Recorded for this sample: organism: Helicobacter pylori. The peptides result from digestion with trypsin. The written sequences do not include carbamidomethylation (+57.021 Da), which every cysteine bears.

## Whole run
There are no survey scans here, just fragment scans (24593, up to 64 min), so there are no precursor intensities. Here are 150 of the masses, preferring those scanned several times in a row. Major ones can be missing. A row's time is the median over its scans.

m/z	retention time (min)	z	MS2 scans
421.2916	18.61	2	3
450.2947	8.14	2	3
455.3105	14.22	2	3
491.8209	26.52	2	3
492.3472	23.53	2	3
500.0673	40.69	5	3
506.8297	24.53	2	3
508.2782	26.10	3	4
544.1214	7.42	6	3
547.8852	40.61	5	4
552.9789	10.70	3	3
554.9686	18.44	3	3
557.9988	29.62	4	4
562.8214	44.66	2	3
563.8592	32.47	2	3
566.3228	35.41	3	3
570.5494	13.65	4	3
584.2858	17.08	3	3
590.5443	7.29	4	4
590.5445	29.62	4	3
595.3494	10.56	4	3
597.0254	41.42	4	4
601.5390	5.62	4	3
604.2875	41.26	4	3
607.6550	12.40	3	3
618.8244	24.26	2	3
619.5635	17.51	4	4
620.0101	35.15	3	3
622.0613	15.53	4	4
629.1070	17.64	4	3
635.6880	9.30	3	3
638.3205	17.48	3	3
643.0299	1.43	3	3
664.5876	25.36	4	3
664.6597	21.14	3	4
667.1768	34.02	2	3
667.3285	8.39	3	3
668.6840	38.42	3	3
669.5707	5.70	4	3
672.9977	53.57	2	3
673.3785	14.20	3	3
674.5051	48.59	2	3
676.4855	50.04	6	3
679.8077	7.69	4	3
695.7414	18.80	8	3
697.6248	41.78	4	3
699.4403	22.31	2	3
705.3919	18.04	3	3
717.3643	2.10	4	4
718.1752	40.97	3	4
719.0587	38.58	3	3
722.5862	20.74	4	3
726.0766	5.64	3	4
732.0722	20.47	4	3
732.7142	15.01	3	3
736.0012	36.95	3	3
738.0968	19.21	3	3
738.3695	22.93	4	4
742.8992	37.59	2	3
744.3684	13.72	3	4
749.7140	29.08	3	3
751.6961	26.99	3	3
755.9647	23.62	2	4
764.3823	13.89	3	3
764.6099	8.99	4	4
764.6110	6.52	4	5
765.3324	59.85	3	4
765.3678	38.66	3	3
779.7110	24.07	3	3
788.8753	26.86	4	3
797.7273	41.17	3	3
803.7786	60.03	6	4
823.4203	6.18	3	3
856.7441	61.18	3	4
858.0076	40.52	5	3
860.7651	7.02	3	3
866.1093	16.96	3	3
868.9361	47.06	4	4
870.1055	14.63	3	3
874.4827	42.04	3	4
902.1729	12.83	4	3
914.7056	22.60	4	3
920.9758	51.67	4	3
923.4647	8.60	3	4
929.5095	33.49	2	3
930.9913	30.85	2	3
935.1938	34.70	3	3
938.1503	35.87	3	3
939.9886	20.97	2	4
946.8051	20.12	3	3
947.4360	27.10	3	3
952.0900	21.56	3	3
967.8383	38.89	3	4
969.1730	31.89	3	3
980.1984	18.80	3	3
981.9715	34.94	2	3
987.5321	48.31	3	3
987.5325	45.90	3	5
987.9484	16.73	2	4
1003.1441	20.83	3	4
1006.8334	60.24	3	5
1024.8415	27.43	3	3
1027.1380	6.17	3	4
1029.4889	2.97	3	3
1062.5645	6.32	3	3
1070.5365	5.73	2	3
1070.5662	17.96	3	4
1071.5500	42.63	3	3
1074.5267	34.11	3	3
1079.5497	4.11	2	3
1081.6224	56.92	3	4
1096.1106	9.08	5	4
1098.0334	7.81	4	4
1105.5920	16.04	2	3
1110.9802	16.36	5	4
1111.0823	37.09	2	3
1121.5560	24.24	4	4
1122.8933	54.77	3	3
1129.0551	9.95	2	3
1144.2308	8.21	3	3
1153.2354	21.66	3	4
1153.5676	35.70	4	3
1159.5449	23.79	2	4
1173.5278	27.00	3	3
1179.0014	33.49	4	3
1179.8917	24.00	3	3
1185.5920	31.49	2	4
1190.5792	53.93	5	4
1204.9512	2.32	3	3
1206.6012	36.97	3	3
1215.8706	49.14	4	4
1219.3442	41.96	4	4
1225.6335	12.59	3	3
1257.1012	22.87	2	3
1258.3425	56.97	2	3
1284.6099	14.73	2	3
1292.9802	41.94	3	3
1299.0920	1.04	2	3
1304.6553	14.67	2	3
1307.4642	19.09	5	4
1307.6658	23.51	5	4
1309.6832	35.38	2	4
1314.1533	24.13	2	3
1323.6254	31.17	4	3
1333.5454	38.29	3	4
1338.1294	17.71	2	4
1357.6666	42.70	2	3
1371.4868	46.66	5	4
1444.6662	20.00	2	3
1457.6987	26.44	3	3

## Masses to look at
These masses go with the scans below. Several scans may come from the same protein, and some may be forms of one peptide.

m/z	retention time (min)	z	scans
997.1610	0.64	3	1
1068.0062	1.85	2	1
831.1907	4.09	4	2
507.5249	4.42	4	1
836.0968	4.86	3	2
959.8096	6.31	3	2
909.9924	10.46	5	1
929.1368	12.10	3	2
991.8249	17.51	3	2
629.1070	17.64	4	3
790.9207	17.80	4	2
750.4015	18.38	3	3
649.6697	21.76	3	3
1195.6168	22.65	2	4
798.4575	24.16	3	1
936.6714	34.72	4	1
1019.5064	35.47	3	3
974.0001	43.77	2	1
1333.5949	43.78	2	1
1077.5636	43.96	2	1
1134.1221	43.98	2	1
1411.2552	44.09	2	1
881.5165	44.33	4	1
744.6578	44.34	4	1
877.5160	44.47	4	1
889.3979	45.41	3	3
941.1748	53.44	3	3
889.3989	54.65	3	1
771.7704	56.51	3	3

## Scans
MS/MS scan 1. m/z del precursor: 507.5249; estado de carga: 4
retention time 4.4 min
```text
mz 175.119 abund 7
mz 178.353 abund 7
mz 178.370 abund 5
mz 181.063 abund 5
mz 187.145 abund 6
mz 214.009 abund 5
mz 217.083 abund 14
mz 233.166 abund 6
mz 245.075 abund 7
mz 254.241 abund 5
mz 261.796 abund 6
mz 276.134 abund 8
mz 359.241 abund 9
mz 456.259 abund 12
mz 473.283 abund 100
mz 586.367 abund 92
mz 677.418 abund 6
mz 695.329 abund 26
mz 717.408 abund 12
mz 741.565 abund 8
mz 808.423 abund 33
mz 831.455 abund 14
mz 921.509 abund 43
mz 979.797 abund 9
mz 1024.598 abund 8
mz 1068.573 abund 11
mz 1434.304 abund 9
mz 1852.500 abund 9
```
Peak assignments:
y1 +R 175.12
y3 +AL 359.24
y4 +N 473.28
y5 +I 586.37
y6 +M 717.41
y7 +N 831.46
b2 +DE 245.08
b6 695.33
b7 +I 808.42
b8 +L 921.51
b9 +F 1068.57
y4-NH3 456.26
a2 217.08
int(FQ) 276.13
Top candidate: DEVTHLILFQNMINALR
Estimated confidence: 99%

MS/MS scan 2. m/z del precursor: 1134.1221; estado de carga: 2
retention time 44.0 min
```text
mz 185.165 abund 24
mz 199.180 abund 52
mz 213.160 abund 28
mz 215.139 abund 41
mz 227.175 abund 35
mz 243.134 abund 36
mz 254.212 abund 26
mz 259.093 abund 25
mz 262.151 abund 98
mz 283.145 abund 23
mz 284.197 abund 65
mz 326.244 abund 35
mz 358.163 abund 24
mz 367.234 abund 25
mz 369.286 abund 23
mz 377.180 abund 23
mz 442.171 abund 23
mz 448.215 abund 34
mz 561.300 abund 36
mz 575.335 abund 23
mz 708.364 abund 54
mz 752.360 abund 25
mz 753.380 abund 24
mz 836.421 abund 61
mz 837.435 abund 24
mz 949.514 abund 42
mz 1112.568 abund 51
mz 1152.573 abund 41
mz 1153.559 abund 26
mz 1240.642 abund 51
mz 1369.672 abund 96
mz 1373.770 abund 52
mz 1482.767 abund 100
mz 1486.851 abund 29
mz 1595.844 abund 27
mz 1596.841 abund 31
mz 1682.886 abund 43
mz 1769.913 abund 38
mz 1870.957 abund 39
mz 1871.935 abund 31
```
Peak assignments:
y2 +SR 262.15
y3 +D 377.18
y4 +A 448.22
y5 +L 561.30
y6 +F 708.36
y7 +Q 836.42
y8 +I 949.51
y9 +Y 1112.57
y10 +Q 1240.64
y11 +E 1369.67
y12 +I 1482.77
y13 +L 1595.84
y14 +S 1682.89
y15 +S 1769.91
y16 +T 1870.96
b2 +IL 227.18
b3 +G 284.20
a2 199.18
int(LT) 215.14
int(IE) 243.13
y13 isotope 1596.84
Top candidate: ILGLTSSLIEQYIQFLADSR
Estimated confidence: 99%

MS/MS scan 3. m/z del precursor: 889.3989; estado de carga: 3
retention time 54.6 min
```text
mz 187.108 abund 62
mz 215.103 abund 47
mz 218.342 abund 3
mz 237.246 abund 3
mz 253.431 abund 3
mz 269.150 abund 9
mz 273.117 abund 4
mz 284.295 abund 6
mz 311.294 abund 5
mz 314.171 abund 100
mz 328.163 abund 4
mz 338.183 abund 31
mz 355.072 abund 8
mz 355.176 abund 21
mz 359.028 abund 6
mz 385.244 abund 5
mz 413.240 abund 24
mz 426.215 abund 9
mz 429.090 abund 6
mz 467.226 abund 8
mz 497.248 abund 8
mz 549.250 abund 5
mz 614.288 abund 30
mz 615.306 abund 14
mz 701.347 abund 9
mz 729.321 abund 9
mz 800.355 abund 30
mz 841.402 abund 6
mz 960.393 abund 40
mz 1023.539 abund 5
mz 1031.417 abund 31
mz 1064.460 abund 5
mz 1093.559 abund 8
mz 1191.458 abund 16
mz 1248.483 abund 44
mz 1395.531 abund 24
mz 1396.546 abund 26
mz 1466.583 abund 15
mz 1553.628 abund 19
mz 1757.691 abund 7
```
Peak assignments:
y2 +YR 338.18
y3 +E 467.23
y4 +F 614.29
y5 +D 729.32
y6 +A 800.36
y7 +C 960.39
y8 +A 1031.42
y9 +C 1191.46
y10 +G 1248.48
y11 +F 1395.53
y12 +A 1466.58
y13 +S 1553.63
y15 +GF 1757.69
b2 +DV 215.10
b3 +V 314.17
b4 +V 413.24
a2 187.11
a4 385.24
int(PAW) 355.18
int(PAWA) 426.22
int(PAWAA) 497.25
y11 isotope 1396.55
Top candidate: DVVVPAWAAGFSAFGCACADFEYR
Estimated confidence: 99%

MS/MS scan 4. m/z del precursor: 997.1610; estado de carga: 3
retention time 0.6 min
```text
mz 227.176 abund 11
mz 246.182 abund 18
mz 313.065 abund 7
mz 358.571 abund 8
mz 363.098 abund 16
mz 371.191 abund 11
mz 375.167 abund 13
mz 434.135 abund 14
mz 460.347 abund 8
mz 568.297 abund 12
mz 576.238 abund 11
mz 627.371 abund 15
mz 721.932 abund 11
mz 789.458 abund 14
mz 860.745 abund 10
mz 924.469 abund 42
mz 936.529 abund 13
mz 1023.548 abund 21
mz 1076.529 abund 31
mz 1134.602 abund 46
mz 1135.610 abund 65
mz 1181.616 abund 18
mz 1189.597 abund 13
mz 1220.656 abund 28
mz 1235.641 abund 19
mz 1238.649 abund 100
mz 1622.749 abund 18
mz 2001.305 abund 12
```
Peak assignments:
y2 +VK 246.18
b2 +LL 227.18
b6 627.37
b10 1076.53
b11 +I 1189.60
b15 1622.75
Top candidate: LLGETLGYDNIACSDIGGTSFDM[Oxidation]ALIVK
Estimated confidence: 60%

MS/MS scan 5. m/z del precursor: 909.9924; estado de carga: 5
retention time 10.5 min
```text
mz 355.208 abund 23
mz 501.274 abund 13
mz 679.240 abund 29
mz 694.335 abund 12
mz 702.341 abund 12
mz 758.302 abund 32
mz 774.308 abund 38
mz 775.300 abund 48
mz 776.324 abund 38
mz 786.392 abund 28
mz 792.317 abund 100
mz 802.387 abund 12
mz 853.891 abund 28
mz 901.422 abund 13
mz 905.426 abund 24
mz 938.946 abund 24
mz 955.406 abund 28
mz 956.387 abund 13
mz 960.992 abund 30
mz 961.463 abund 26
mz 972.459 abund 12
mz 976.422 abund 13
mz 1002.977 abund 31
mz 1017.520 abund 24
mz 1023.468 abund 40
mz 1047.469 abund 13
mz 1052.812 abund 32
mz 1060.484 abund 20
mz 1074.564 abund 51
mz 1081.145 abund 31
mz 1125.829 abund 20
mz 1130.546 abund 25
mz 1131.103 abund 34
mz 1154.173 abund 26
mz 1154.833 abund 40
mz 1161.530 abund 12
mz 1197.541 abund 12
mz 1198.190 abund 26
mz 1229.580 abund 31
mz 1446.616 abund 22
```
Peak assignments: no ion series assigned
Top candidate: no peptide assigned

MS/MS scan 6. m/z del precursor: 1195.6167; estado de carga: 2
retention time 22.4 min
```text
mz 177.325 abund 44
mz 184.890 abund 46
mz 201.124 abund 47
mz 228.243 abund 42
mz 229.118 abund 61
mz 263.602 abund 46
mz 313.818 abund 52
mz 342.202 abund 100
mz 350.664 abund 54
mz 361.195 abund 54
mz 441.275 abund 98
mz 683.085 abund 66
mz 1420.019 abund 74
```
Peak assignments:
b2 +DL 229.12
b3 +I 342.20
b4 +V 441.28
a2 201.12
Top candidate: DLIVVSNNCGVDDFGLGILLEK
Estimated confidence: 60%

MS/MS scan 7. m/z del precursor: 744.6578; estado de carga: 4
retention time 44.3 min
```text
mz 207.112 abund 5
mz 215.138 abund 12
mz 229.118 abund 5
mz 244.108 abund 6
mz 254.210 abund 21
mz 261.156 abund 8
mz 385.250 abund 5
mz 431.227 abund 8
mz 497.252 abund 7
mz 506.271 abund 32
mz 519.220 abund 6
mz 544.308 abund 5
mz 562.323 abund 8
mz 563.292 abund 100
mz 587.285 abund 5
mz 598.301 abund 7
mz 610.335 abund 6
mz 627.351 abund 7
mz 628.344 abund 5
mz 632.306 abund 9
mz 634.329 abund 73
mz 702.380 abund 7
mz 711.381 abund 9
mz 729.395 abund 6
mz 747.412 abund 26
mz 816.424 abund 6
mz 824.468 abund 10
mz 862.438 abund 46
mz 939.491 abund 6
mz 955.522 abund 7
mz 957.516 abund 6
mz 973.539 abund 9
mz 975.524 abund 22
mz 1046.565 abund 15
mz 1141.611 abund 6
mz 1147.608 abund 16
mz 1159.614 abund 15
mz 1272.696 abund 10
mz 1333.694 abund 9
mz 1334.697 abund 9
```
Peak assignments:
y4 506.27
y5 +G 563.29
y6 +A 634.33
y7 +I 747.41
y8 +D 862.44
y9 +I 975.52
y10 +A 1046.57
y11 +T 1147.61
y12 +W 1333.69
b2 +TL 215.14
b5 +SFL 562.32
b10 973.54
b11 +W 1159.61
b12 +I 1272.70
y9-H2O 957.52
b4-H2O 431.23
b5-H2O 544.31
b7-H2O 702.38
b10-H2O 955.52
b11-H2O 1141.61
int(ID) 229.12
int(GW) 244.11
y12 isotope 1334.70
Top candidate: TLSFLTGPVGWIITGVWTAIDIAGPAYR
Estimated confidence: 99%

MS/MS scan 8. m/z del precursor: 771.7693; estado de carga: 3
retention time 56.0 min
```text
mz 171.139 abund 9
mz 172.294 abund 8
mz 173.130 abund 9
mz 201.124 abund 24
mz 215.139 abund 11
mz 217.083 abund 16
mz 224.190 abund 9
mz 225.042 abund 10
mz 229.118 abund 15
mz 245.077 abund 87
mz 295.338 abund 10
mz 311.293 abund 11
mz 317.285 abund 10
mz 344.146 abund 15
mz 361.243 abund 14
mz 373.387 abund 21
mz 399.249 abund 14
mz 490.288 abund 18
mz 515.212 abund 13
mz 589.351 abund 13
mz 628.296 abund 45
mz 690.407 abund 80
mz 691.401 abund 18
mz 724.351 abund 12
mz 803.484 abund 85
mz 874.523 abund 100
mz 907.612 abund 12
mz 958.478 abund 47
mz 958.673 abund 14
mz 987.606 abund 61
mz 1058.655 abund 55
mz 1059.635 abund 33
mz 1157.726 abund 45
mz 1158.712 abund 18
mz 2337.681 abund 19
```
Peak assignments:
y3 +LTK 361.24
y4 +E 490.29
y5 +V 589.35
y6 +T 690.41
y7 +I 803.48
y8 +A 874.52
y9 +L 987.61
y10 +A 1058.66
y11 +V 1157.73
b2 +DE 245.08
b3 +V 344.15
b5 +GN 515.21
b6 +I 628.30
b7-NH3 724.35
a2 217.08
int(TV-CO) 173.13
int(TV) 201.12
int(IT) 215.14
int(EV) 229.12
Top candidate: DEVGNIITQSVVALAITVELTK
Estimated confidence: 99%

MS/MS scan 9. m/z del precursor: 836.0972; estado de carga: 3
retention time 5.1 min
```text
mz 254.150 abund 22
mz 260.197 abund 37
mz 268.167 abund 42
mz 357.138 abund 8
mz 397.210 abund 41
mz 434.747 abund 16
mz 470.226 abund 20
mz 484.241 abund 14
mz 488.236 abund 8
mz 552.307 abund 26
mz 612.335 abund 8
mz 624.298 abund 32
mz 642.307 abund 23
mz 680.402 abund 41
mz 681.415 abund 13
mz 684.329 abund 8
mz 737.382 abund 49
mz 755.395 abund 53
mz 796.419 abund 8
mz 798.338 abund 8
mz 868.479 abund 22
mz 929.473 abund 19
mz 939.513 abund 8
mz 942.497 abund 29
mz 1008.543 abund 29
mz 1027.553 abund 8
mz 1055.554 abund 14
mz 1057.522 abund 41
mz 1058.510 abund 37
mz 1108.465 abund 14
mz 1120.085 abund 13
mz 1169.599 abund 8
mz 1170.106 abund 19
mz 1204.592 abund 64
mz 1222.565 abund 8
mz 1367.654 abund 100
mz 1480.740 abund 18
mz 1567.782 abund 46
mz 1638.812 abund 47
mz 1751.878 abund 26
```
Peak assignments:
y2 +IK 260.20
y4 +YE 552.31
y5 +K 680.40
y7 +FD 942.50
y8 +D 1057.52
y9 +F 1204.59
y10 +Y 1367.65
y10++ 684.33
y11 +I 1480.74
y12 +S 1567.78
y13 +A 1638.81
y14 +I 1751.88
y18++ 1055.55
y20++ +VE 1169.60
b3 +PAV 268.17
b4 +E 397.21
b5 +S 484.24
b7 +GT 642.31
b8 +I 755.40
b9 +I 868.48
b10 +A 939.51
b7-H2O 624.30
b8-H2O 737.38
b11-H2O 1008.54
y20++ isotope 1170.11
Top candidate: PAVESGTIIASIYFDFDKYEIK
Estimated confidence: 90%

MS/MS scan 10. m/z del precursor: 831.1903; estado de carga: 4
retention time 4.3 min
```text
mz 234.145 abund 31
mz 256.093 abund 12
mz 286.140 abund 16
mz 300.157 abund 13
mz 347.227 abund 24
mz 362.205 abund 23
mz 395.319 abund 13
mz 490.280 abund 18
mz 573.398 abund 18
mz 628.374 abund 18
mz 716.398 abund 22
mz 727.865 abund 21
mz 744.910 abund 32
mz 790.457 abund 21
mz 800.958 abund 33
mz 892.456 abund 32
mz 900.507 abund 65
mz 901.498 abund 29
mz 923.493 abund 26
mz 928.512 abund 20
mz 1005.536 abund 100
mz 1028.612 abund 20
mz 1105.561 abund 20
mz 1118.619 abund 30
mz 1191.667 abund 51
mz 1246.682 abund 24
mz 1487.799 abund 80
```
Peak assignments:
y2 +SK 234.15
y3 +I 347.23
y5 +IL 573.40
y8 +PDD 900.51
y9 +K 1028.61
y10 +Y 1191.67
y14 1487.80
y15++ +I 800.96
y17++ +NM 923.49
b9 892.46
b10 +I 1005.54
b11 +I 1118.62
b13 +GA 1246.68
int(GVE) 286.14
int(VEA) 300.16
Top candidate: LGVEAEVHGIIGATENMIGPAAYKPDDILISK
Estimated confidence: 90%

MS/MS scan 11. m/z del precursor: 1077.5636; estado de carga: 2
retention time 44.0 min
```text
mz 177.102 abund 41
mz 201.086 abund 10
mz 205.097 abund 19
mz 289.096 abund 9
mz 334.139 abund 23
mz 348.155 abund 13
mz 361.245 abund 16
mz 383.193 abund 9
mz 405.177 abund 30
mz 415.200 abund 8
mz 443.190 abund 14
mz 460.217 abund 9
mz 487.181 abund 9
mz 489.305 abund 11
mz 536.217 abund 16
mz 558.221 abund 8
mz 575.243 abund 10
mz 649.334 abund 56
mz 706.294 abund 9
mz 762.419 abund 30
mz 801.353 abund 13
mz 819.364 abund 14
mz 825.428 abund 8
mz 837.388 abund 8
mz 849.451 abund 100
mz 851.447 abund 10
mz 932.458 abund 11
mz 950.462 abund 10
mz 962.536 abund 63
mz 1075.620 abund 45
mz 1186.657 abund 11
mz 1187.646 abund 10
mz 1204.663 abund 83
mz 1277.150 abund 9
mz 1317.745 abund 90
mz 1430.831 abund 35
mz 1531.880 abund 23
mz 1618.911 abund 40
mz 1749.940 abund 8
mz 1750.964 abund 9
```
Peak assignments:
y3 +TLK 361.25
y4 +Q 489.31
y5 +C 649.33
y6 +L 762.42
y7 +S 849.45
y8 +L 962.54
y9 +L 1075.62
y10 +E 1204.66
y11 +I 1317.75
y12 +L 1430.83
y13 +T 1531.88
y14 +S 1618.91
y15 +M 1749.94
b2 +GF 205.10
b3 +E 334.14
b4 +A 405.18
b5 +M 536.22
b8 +STL 837.39
b9 +I 950.46
y10-H2O 1186.66
y10-NH3 1187.65
b7-H2O 706.29
b8-H2O 819.36
b9-H2O 932.46
a2 177.10
int(EA) 201.09
int(CQ) 289.10
int(FEA) 348.16
Top candidate: GFEAMSTLIELLSLCQTLK
Estimated confidence: 99%

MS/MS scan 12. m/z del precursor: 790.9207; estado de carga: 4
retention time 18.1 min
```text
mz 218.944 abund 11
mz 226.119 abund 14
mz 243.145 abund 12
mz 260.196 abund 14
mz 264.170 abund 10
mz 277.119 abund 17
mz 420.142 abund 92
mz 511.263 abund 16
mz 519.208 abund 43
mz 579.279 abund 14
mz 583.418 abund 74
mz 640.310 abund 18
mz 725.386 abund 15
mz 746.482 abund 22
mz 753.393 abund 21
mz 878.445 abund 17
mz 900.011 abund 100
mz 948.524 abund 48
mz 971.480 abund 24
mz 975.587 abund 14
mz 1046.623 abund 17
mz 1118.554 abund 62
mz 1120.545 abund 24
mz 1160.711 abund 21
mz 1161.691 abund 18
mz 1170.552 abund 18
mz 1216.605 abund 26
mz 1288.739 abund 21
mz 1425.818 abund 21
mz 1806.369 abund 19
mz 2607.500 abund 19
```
Peak assignments:
y2 +LK 260.20
y5 +PLL 583.42
y6 +Y 746.48
y8 +TQ 975.59
y9 +A 1046.62
y11 +EL 1288.74
y12 +H 1425.82
y15++ +PLY 900.01
b2 +NK 243.15
b10 971.48
b11 +F 1118.55
b2-NH3 226.12
b7-NH3 725.39
int(PLYH) 511.26
int(PLYHE) 640.31
int(PLYHEL) 753.39
Top candidate: NKPLSTTDGGFMLPLYHELATQYPLLLK
Estimated confidence: 90%

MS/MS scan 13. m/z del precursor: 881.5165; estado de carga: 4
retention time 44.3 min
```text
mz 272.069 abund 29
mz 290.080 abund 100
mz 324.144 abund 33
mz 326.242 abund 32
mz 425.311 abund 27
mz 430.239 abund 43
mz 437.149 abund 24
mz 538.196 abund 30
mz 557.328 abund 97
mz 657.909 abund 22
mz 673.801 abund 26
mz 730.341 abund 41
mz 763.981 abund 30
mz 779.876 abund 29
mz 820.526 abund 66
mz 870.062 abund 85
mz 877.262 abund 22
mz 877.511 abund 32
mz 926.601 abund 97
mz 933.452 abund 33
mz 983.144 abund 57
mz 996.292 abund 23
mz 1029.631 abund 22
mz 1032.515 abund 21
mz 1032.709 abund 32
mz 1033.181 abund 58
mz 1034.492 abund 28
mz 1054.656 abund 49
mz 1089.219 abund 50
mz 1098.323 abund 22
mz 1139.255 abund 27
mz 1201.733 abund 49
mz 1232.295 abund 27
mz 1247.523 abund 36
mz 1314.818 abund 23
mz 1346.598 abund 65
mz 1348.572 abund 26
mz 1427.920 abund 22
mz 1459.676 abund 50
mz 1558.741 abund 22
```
Peak assignments:
y5 557.33
y8 +KKI 926.60
y10 +GA 1054.66
y11 +F 1201.73
y12 +L 1314.82
y12++ 657.91
y14++ +VL 763.98
y15++ +I 820.53
y16++ +V 870.06
y18++ +LL 983.14
y20++ +IV 1089.22
b10 1247.52
b11 +V 1346.60
b11++ 673.80
b12 +I 1459.68
b12++ 730.34
b13 +V 1558.74
b13++ 779.88
p-NH3++++ 877.26
int(WH) 324.14
int(IVL) 326.24
int(VIVL) 425.31
p-NH3++++ isotope 877.51
Top candidate: [Acetyl]-M[Oxidation]GGFTSVWHWVIVLLVIVLLFGAKKIPELAK
Estimated confidence: 85%

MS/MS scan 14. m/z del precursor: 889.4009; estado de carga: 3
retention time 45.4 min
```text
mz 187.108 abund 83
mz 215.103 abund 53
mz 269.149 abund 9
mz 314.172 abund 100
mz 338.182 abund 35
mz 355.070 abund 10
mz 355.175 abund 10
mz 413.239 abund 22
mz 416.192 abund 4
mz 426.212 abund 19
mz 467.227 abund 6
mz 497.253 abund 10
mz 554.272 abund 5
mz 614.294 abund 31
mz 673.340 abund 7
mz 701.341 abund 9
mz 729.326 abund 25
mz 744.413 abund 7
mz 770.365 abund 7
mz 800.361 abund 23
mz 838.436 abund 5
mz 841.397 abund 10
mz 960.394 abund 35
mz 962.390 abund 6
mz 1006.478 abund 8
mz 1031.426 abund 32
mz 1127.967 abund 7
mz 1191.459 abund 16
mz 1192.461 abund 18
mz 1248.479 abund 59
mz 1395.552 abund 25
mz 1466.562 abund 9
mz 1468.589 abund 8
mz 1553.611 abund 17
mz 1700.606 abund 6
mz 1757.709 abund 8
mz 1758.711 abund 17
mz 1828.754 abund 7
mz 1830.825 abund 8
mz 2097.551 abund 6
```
Same precursor as scan 3, but 9 min earlier. The peaks in common include that scan's y7, y8, y9, y10, y11, y12, y13 and y15.
Peak assignments:
y2 +YR 338.18
y3 +E 467.23
y4 +F 614.29
y5 +D 729.33
y6 +A 800.36
y7 +C 960.39
y8 +A 1031.43
y9 +C 1191.46
y10 +G 1248.48
y11 +F 1395.55
y12 +A 1466.56
y13 +S 1553.61
y15 +GF 1757.71
y16 +A 1828.75
b2 +DV 215.10
b3 +V 314.17
b4 +V 413.24
b8 838.44
a2 187.11
int(PAW) 355.18
int(PAWA) 426.21
int(PAWAA) 497.25
int(PAWAAG) 554.27
y9 isotope 1192.46
y15 isotope 1758.71
Top candidate: DVVVPAWAAGFSAFGCACADFEYR
Estimated confidence: 99%

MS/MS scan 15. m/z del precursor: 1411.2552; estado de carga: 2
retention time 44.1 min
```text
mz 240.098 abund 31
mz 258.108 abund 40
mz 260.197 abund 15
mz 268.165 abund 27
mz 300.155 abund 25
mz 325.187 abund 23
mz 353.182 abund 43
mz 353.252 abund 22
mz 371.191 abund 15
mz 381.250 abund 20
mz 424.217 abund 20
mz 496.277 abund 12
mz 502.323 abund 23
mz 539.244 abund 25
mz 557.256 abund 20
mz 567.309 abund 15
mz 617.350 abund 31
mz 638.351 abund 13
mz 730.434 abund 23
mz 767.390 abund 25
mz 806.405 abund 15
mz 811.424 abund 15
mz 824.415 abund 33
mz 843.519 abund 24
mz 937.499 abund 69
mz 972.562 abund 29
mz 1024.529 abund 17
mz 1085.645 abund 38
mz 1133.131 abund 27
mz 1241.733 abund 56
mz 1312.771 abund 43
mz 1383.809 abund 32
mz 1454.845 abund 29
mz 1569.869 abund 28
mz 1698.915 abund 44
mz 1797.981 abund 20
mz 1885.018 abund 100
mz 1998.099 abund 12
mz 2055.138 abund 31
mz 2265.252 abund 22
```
Peak assignments:
y2 +LK 260.20
y4 +LE 502.32
y5 +D 617.35
y6 +L 730.43
y7 +L 843.52
y8 +E 972.56
y9 +I 1085.65
y11 +GV 1241.73
y12 +A 1312.77
y13 +A 1383.81
y14 +A 1454.85
y15 +D 1569.87
y16 +E 1698.92
y17 +V 1797.98
y18 +S 1885.02
y19 +I 1998.10
y22 +PLG 2265.25
y22++ 1133.13
b2 +EQ 258.11
b3 +I 371.19
b5 +AD 557.26
b7 +PL 767.39
b8 +G 824.42
b9 +I 937.50
b10 +S 1024.53
b2-H2O 240.10
b3-H2O 353.18
b4-H2O 424.22
b5-H2O 539.24
b8-H2O 806.41
int(PLG) 268.17
int(IAD) 300.16
int(PLGI) 381.25
Top candidate: EQIADPLGISVEDAAAGVIELLDLELK
Estimated confidence: 99%

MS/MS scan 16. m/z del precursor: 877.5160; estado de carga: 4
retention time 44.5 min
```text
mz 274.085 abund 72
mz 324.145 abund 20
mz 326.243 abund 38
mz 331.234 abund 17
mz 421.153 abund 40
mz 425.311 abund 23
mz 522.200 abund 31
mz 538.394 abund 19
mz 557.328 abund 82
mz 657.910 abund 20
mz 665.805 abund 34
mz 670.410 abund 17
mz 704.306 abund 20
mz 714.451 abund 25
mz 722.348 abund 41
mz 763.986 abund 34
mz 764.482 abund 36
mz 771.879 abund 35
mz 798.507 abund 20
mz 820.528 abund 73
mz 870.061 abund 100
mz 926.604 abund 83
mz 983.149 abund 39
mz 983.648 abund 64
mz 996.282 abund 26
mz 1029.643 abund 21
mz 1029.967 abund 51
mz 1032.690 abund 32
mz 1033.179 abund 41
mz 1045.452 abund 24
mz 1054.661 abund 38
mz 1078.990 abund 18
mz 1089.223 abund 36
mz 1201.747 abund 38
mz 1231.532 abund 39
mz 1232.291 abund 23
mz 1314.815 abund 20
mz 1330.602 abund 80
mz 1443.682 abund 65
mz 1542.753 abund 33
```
Against scan 13, the neutral mass is about 16.00 Da lighter. The peaks in common include scan 13's y10, y12, y12++, y14++, y15++, y16++, y18++ and y20++. Shifted by that mass, divided by the ion's charge: that scan's b10 to 1231.53, b11 to 1330.60, b11++ to 665.81, b12 to 1443.68, b12++ to 722.35.
Peak assignments:
y3 +LAK 331.23
y5 +PE 557.33
y6 +I 670.41
y7 +K 798.51
y8 +K 926.60
y10 +GA 1054.66
y12 +LF 1314.82
y12++ 657.91
y13++ +L 714.45
y14++ +V 763.99
y15++ +I 820.53
y16++ +V 870.06
y18++ +LL 983.15
y20++ +IV 1089.22
b9 1045.45
b10 +W 1231.53
b11 +V 1330.60
b11++ 665.81
b12 +I 1443.68
b12++ 722.35
b13 +V 1542.75
b13++ 771.88
b7-H2O 704.31
int(WH) 324.15
int(IVL) 326.24
int(VIVL) 425.31
y14++ isotope 764.48
y18++ isotope 983.65
Top candidate: [Acetyl]-MGGFTSVWHWVIVLLVIVLLFGAKKIPELAK
Estimated confidence: 99%

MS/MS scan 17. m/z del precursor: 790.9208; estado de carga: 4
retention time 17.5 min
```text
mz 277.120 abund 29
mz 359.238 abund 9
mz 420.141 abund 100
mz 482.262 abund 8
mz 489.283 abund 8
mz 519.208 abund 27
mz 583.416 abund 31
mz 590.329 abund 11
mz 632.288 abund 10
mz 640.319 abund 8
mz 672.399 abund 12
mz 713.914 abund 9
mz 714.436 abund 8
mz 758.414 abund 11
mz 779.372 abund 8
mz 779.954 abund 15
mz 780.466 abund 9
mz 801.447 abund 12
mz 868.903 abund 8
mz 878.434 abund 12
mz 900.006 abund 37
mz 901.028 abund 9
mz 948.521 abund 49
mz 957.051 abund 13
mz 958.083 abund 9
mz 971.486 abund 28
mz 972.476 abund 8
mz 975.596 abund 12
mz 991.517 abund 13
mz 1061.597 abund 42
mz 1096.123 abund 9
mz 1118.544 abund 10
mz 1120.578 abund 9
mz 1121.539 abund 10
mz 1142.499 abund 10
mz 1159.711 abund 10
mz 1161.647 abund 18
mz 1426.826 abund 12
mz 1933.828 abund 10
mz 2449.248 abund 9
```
The same precursor as scan 12. Recurring here: that scan's b10, b11, y5, y8 and y15++.
Peak assignments:
y5 583.42
y8 +TQY 975.60
y10 +LA 1159.71
y15++ 900.01
b10 971.49
b11 +F 1118.54
Top candidate: NKPLSTTDGGFMLPLYHELATQYPLLLK
Estimated confidence: 60%

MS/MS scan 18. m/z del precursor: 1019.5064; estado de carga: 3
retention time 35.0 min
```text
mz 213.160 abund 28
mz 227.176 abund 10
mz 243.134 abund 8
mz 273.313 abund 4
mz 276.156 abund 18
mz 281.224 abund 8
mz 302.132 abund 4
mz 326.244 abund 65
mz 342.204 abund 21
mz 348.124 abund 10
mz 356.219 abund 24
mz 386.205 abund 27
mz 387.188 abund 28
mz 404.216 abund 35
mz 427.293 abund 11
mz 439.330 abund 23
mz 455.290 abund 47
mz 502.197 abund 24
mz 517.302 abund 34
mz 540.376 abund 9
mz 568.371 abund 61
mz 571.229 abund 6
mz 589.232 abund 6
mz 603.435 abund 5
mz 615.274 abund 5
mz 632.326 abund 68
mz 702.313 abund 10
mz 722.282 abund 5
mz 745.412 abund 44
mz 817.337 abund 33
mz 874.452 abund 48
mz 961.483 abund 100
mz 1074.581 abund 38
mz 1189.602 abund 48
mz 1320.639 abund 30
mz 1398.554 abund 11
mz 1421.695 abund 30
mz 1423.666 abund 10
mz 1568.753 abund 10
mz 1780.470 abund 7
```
Peak assignments: no ion series assigned
Top candidate: no confident match

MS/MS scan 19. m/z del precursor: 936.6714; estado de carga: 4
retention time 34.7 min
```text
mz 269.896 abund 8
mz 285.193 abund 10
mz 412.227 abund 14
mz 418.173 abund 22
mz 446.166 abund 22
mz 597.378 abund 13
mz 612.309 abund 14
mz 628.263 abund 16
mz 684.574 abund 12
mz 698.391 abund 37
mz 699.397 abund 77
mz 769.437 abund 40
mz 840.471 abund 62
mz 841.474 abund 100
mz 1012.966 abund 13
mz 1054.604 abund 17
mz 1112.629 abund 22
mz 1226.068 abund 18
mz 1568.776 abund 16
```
Peak assignments: no ion series assigned
Top candidate: no peptide assigned

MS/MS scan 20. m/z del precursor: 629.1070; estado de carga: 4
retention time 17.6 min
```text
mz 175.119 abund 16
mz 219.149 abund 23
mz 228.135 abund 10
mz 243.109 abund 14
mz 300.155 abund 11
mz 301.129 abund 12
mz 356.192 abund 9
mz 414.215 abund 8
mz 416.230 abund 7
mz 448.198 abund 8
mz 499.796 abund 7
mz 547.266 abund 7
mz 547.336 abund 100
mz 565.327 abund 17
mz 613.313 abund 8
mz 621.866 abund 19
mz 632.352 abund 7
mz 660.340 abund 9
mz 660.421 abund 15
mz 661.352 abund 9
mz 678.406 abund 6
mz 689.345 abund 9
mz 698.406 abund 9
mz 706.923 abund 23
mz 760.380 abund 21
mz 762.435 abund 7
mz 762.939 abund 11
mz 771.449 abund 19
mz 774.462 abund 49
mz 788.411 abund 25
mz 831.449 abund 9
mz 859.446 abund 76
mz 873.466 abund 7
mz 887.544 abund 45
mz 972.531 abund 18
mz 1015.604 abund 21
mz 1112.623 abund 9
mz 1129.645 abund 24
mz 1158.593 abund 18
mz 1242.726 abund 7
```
Peak assignments:
y1 +R 175.12
y4 +PFK 547.34
y5 +I 660.42
y6 +N 774.46
y7 +L 887.54
y8 +Q 1015.60
y9 +N 1129.65
y9++ 565.33
y10 +L 1242.73
y10++ 621.87
y11++ +L 678.41
y12++ +G 706.92
y13++ +E 771.45
b4 547.27
b6 +LQ 788.41
b7 +A 859.45
b8 +I 972.53
b10 +EG 1158.59
y8-NH3++ 499.80
y9-NH3 1112.62
y12-NH3++ 698.41
y13-H2O++ 762.44
y13-NH3++ 762.94
a2 219.15
a7 831.45
int(LN) 228.14
int(NQ) 243.11
int(IEG) 300.16
int(YH) 301.13
int(LNQ) 356.19
int(YHL) 414.22
int(FYH) 448.20
Top candidate: VFYHLQAIEGLLNQLNIPFKR
Estimated confidence: 99%

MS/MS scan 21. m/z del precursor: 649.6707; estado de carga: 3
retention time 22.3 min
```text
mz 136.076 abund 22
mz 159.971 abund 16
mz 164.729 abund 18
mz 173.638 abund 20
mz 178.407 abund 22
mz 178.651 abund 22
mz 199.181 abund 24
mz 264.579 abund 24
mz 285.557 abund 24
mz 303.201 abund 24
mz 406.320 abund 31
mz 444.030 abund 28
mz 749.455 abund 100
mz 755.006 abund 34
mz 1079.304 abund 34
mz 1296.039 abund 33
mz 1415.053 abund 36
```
Peak assignments:
y3 +GVK 303.20
y7 749.46
Y immonium 136.08
Top candidate: IDYGFAEAMTVYGIIGVK
Estimated confidence: 60%

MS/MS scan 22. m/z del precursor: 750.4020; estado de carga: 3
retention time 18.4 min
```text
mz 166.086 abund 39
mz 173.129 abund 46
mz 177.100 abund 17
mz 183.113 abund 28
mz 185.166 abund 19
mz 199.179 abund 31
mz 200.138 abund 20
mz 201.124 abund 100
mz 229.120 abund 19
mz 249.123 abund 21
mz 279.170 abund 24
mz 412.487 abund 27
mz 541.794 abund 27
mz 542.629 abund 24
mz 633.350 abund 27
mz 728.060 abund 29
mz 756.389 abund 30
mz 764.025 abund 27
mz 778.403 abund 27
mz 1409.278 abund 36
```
Peak assignments: no ion series assigned
Top candidate: no confident match

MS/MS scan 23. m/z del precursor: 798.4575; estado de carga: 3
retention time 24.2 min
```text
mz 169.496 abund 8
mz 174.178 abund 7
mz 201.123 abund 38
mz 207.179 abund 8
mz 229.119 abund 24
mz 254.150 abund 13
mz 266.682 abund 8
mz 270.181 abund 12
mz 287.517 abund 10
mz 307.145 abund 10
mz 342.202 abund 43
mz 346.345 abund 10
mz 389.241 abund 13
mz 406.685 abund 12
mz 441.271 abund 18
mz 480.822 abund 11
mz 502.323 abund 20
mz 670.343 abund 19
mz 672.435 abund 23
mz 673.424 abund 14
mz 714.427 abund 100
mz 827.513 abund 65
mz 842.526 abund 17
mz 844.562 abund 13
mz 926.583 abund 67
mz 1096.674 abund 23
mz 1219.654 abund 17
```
Peak assignments:
y8 827.51
b2 +SL 201.12
b11 1219.65
Top candidate: SLLTGLNYFIPSLFGTPKLSPK
Estimated confidence: 35%

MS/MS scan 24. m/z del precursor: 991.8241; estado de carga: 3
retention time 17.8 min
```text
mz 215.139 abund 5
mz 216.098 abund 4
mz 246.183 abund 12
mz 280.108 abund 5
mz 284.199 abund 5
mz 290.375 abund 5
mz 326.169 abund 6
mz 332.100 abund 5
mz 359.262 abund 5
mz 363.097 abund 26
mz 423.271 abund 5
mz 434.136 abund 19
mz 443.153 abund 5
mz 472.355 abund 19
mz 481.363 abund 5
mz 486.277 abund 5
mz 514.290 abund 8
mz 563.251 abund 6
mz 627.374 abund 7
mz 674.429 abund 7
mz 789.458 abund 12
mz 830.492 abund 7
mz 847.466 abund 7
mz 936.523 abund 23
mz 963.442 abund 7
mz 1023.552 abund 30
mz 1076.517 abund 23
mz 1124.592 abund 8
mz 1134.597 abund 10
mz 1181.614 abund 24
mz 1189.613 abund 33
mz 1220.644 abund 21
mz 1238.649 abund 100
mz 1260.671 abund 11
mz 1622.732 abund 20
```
Peak assignments:
y2 +VK 246.18
y3 +I 359.26
y4 +L 472.36
y6 +MA 674.43
y7 +D 789.46
y8 +F 936.52
y9 +S 1023.55
y10 +T 1124.59
y11 +G 1181.61
y12 +G 1238.65
b3 +LLG 284.20
b5 +ET 514.29
b6 +L 627.37
b8 +GY 847.47
b10 +DN 1076.52
b11 +I 1189.61
b12 +A 1260.67
b15 +CSD 1622.73
y12-H2O 1220.64
int(TL) 215.14
int(GGT) 216.10
int(CSD) 363.10
int(ACSD) 434.14
Top candidate: LLGETLGYDNIACSDIGGTSFDMALIVK
Estimated confidence: 99%

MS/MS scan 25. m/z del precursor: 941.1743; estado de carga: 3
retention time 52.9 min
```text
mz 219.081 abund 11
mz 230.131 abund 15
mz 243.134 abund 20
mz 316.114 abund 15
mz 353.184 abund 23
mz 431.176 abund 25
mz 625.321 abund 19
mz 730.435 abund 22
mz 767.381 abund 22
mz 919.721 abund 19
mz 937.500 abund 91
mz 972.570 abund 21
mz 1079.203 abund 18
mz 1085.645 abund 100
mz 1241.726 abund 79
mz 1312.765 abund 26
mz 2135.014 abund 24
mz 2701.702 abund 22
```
Same neutral mass as scan 15, in a different charge state, but 9 min later. Shared peaks include scan 15's b7, b9, y6, y8, y9, y11 and y12.
Peak assignments:
y6 730.44
y8 +EL 972.57
y9 +I 1085.65
y11 +GV 1241.73
y12 +A 1312.77
b7 767.38
b9 +GI 937.50
b3-H2O 353.18
int(IE) 243.13
int(EDA) 316.11
int(SVED) 431.18
Top candidate: EQIADPLGISVEDAAAGVIELLDLELK
Estimated confidence: 90%

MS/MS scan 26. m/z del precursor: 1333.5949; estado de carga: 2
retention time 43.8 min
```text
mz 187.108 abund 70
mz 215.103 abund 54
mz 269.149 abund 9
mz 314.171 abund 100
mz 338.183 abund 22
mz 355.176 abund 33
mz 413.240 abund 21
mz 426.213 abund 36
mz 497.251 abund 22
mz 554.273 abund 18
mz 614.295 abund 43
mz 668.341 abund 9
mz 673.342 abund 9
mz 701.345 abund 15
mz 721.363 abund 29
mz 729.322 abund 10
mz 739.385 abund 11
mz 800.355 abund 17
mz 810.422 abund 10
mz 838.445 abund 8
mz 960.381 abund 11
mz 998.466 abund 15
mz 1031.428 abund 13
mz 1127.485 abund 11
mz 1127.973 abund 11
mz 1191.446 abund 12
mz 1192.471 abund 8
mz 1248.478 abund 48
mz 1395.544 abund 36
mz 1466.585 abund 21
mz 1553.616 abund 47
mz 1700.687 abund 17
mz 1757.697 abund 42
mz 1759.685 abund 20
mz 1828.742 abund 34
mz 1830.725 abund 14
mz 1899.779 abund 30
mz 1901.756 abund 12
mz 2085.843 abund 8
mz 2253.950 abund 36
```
Same neutral mass as scan 3, in a different charge state, but 11 min earlier. The peaks in common include that scan's y7, y8, y9, y10, y11, y12, y13 and y15.
Peak assignments:
y2 +YR 338.18
y4 +FE 614.30
y5 +D 729.32
y6 +A 800.36
y7 +C 960.38
y8 +A 1031.43
y9 +C 1191.45
y10 +G 1248.48
y11 +F 1395.54
y12 +A 1466.59
y13 +S 1553.62
y14 +F 1700.69
y15 +G 1757.70
y16 +A 1828.74
y17 +A 1899.78
y18 +W 2085.84
y20 +PA 2253.95
y20++ 1127.49
b2 +DV 215.10
b3 +V 314.17
b4 +V 413.24
b8 838.45
a2 187.11
int(PAW) 355.18
int(PAWA) 426.21
int(PAWAA) 497.25
int(PAWAAG) 554.27
Top candidate: DVVVPAWAAGFSAFGCACADFEYR
Estimated confidence: 99%

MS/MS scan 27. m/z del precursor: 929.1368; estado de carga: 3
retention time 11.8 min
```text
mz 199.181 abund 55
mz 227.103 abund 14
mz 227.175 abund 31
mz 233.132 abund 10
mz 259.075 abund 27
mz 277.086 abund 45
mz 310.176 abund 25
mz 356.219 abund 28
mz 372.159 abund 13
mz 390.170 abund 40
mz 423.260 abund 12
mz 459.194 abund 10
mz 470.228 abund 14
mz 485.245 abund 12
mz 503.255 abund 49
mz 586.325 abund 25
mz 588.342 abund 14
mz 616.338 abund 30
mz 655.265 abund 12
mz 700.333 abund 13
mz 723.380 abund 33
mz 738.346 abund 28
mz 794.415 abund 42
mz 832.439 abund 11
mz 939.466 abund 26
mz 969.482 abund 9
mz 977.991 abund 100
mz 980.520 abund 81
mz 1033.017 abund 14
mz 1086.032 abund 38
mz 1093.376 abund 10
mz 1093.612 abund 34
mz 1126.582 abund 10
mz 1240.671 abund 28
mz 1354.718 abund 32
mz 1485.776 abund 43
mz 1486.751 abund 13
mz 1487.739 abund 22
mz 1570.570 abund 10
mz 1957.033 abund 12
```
Peak assignments:
y2 +YK 310.18
y3 +L 423.26
y4 +Y 586.33
y5 +H 723.38
y6 +A 794.42
y8 +SV 980.52
y9 +L 1093.61
y10 +F 1240.67
y11 +N 1354.72
y17++ 977.99
b2 +LL 227.18
b3 +E 356.22
b4 +M[Oxidation] 503.26
b5 +I 616.34
y17-NH3++ 969.48
y18-H2O++ 1033.02
b4-H2O 485.25
a2 199.18
a5 588.34
int(PE) 227.10
int(EM[Oxidation]-H2O) 259.08
int(EM[Oxidation]) 277.09
int(LEM[Oxidation]-H2O) 372.16
int(LEM[Oxidation]) 390.17
int(PESGV) 470.23
Top candidate: LLEM[Oxidation]ISQPESGVMNFLSVAHYLYK
Estimated confidence: 99%

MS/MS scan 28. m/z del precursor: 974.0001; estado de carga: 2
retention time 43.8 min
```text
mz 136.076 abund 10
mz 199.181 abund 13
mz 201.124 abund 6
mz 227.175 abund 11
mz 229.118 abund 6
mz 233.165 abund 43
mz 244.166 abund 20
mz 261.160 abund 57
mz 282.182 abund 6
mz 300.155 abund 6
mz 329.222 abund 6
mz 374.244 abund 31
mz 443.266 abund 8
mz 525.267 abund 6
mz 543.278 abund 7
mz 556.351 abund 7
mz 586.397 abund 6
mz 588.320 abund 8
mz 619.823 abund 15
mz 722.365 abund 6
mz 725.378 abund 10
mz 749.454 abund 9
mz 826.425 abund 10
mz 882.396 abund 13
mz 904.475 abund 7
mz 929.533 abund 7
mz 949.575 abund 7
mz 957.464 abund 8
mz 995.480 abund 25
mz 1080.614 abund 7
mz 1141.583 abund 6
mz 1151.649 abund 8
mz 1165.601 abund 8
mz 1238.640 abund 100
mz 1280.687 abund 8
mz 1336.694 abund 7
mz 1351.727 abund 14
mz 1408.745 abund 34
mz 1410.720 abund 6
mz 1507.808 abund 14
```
Peak assignments:
y6 586.40
y7 +Y 749.45
y9 +TV 949.58
y10 +M 1080.61
y11 +A 1151.65
y12 +E 1280.69
y13 +A 1351.73
b2 +ID 229.12
a2 201.12
Y immonium 136.08
Top candidate: IDYGFAEAMTVYGIIGVK
Estimated confidence: 90%

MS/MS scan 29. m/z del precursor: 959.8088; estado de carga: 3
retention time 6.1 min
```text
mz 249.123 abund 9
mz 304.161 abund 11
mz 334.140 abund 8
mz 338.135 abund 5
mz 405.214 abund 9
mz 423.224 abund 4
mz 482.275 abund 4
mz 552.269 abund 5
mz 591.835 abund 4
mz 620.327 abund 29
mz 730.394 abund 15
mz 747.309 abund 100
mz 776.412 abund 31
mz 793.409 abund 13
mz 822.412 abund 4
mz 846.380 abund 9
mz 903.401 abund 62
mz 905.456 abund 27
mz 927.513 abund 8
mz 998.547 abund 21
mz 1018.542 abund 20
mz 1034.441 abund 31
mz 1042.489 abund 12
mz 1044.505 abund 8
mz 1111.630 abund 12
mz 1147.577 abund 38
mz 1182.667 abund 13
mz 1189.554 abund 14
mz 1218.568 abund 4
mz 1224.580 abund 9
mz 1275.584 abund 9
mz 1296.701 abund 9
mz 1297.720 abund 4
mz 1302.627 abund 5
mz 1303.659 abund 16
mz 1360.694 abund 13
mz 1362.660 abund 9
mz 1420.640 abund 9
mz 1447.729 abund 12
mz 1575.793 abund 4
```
Peak assignments:
y6 620.33
y8 +GV 776.41
y9 +E 905.46
y10 +I 1018.54
y11 +E 1147.58
y13 +GV 1303.66
y14 +G 1360.69
y15 +S 1447.73
y16 +Q 1575.79
b9 1042.49
b10 +F 1189.55
b11 +L 1302.63
b3-H2O 338.14
b5-H2O 552.27
b7-H2O 793.41
Top candidate: EPEITQLCAFLQSGGVEIEGVGSSELK
Estimated confidence: 90%

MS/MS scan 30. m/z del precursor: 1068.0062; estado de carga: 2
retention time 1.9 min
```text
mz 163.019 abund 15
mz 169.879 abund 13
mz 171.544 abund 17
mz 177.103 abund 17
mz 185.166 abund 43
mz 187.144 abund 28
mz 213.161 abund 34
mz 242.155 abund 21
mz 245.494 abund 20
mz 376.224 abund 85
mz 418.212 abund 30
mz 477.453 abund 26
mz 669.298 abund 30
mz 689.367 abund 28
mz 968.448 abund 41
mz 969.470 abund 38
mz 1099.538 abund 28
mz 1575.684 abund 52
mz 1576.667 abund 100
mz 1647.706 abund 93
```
Peak assignments:
y5 669.30
y8 +GLE 968.45
y13 1575.68
b2 +VI 213.16
b3 +Y 376.22
a2 185.17
Top candidate: VIYLAGGCFWGLEAYMER
Estimated confidence: 90%

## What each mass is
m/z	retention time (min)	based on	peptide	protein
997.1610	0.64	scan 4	LLGETLGYDNIACSDIGGTSFDM[Oxidation]ALIVK (uncertain)	Hydantoinase/oxoprolinase family protein (A0AAW8XF78), if the peptide is right
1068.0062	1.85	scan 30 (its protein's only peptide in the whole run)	VIYLAGGCFWGLEAYMER	msrAB (rests on one peptide)
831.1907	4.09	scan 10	LGVEAEVHGIIGATENMIGPAAYKPDDILISK	pepA
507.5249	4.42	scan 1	DEVTHLILFQNMINALR	nrdB
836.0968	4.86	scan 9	PAVESGTIIASIYFDFDKYEIK	Outer membrane protein Omp18 (A0A2T6R3Y4)
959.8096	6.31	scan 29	EPEITQLCAFLQSGGVEIEGVGSSELK	murA
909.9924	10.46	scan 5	unassigned	-
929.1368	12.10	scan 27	LLEM[Oxidation]ISQPESGVMNFLSVAHYLYK	DUF5644 domain-containing protein (A0AAD1DC23)
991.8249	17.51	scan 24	LLGETLGYDNIACSDIGGTSFDMALIVK	Hydantoinase/oxoprolinase family protein (A0AAW8XF78)
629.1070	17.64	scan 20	VFYHLQAIEGLLNQLNIPFKR	Purine-nucleoside phosphorylase (A0ABD7CBY2)
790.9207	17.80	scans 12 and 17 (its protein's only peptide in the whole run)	NKPLSTTDGGFMLPLYHELATQYPLLLK	3-deoxy-d-manno-octulosonic acid hydrolase subunit 2 (A0ABD7CBV5) (rests on one peptide)
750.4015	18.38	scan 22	unassigned	-
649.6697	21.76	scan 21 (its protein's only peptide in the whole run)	IDYGFAEAMTVYGIIGVK (uncertain)	rpsC, if the peptide is right (rests on one peptide)
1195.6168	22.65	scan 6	DLIVVSNNCGVDDFGLGILLEK (uncertain)	scoA, if the peptide is right
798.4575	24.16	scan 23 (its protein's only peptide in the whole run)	SLLTGLNYFIPSLFGTPKLSPK (only a guess)	site-specific DNA-methyltransferase (adenine-specific) (A0A377INT4), if the peptide is right (rests on one peptide)
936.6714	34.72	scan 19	unassigned	-
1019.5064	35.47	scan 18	unassigned	-
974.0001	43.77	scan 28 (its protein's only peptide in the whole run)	IDYGFAEAMTVYGIIGVK	rpsC (rests on one peptide)
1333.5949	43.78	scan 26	DVVVPAWAAGFSAFGCACADFEYR	Hydantoinase/oxoprolinase family protein (A0AAW8XF78)
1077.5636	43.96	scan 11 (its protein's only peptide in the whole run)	GFEAMSTLIELLSLCQTLK	ribH (rests on one peptide)
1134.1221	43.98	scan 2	ILGLTSSLIEQYIQFLADSR	nrdB
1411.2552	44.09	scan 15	EQIADPLGISVEDAAAGVIELLDLELK	Hydantoinase/oxoprolinase family protein (A0AAW8XF78)
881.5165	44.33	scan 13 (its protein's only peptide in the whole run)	[Acetyl]-M[Oxidation]GGFTSVWHWVIVLLVIVLLFGAKKIPELAK	a variant or close relative of tatA (rests on one peptide)
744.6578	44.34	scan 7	TLSFLTGPVGWIITGVWTAIDIAGPAYR	HP_1588 (or a close relative)
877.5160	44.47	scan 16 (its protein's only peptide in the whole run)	[Acetyl]-MGGFTSVWHWVIVLLVIVLLFGAKKIPELAK	a variant or close relative of tatA (rests on one peptide)
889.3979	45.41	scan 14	DVVVPAWAAGFSAFGCACADFEYR	Hydantoinase/oxoprolinase family protein (A0AAW8XF78)
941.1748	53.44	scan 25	EQIADPLGISVEDAAAGVIELLDLELK	Hydantoinase/oxoprolinase family protein (A0AAW8XF78)
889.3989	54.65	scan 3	DVVVPAWAAGFSAFGCACADFEYR	Hydantoinase/oxoprolinase family protein (A0AAW8XF78)
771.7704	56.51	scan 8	DEVGNIITQSVVALAITVELTK	2-oxoglutarate-acceptor oxidoreductase subunitOorC (A0AAD1DCR5)

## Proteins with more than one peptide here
- Scans 1 and 2: 2 peptides of Ribonucleoside-diphosphate reductase subunit beta (nrdB, P55983). These scans cover residues 218-234 and 272-291 of its 341 residues.
- Scans 3, 14, 15, 24, 25 and 26: 3 peptides of Hydantoinase/oxoprolinase family protein (RGC53_06750, A0AAW8XF78). These scans cover residues 290-317, 418-444 and 485-508 of its 713 residues. Scan 4 may belong here too.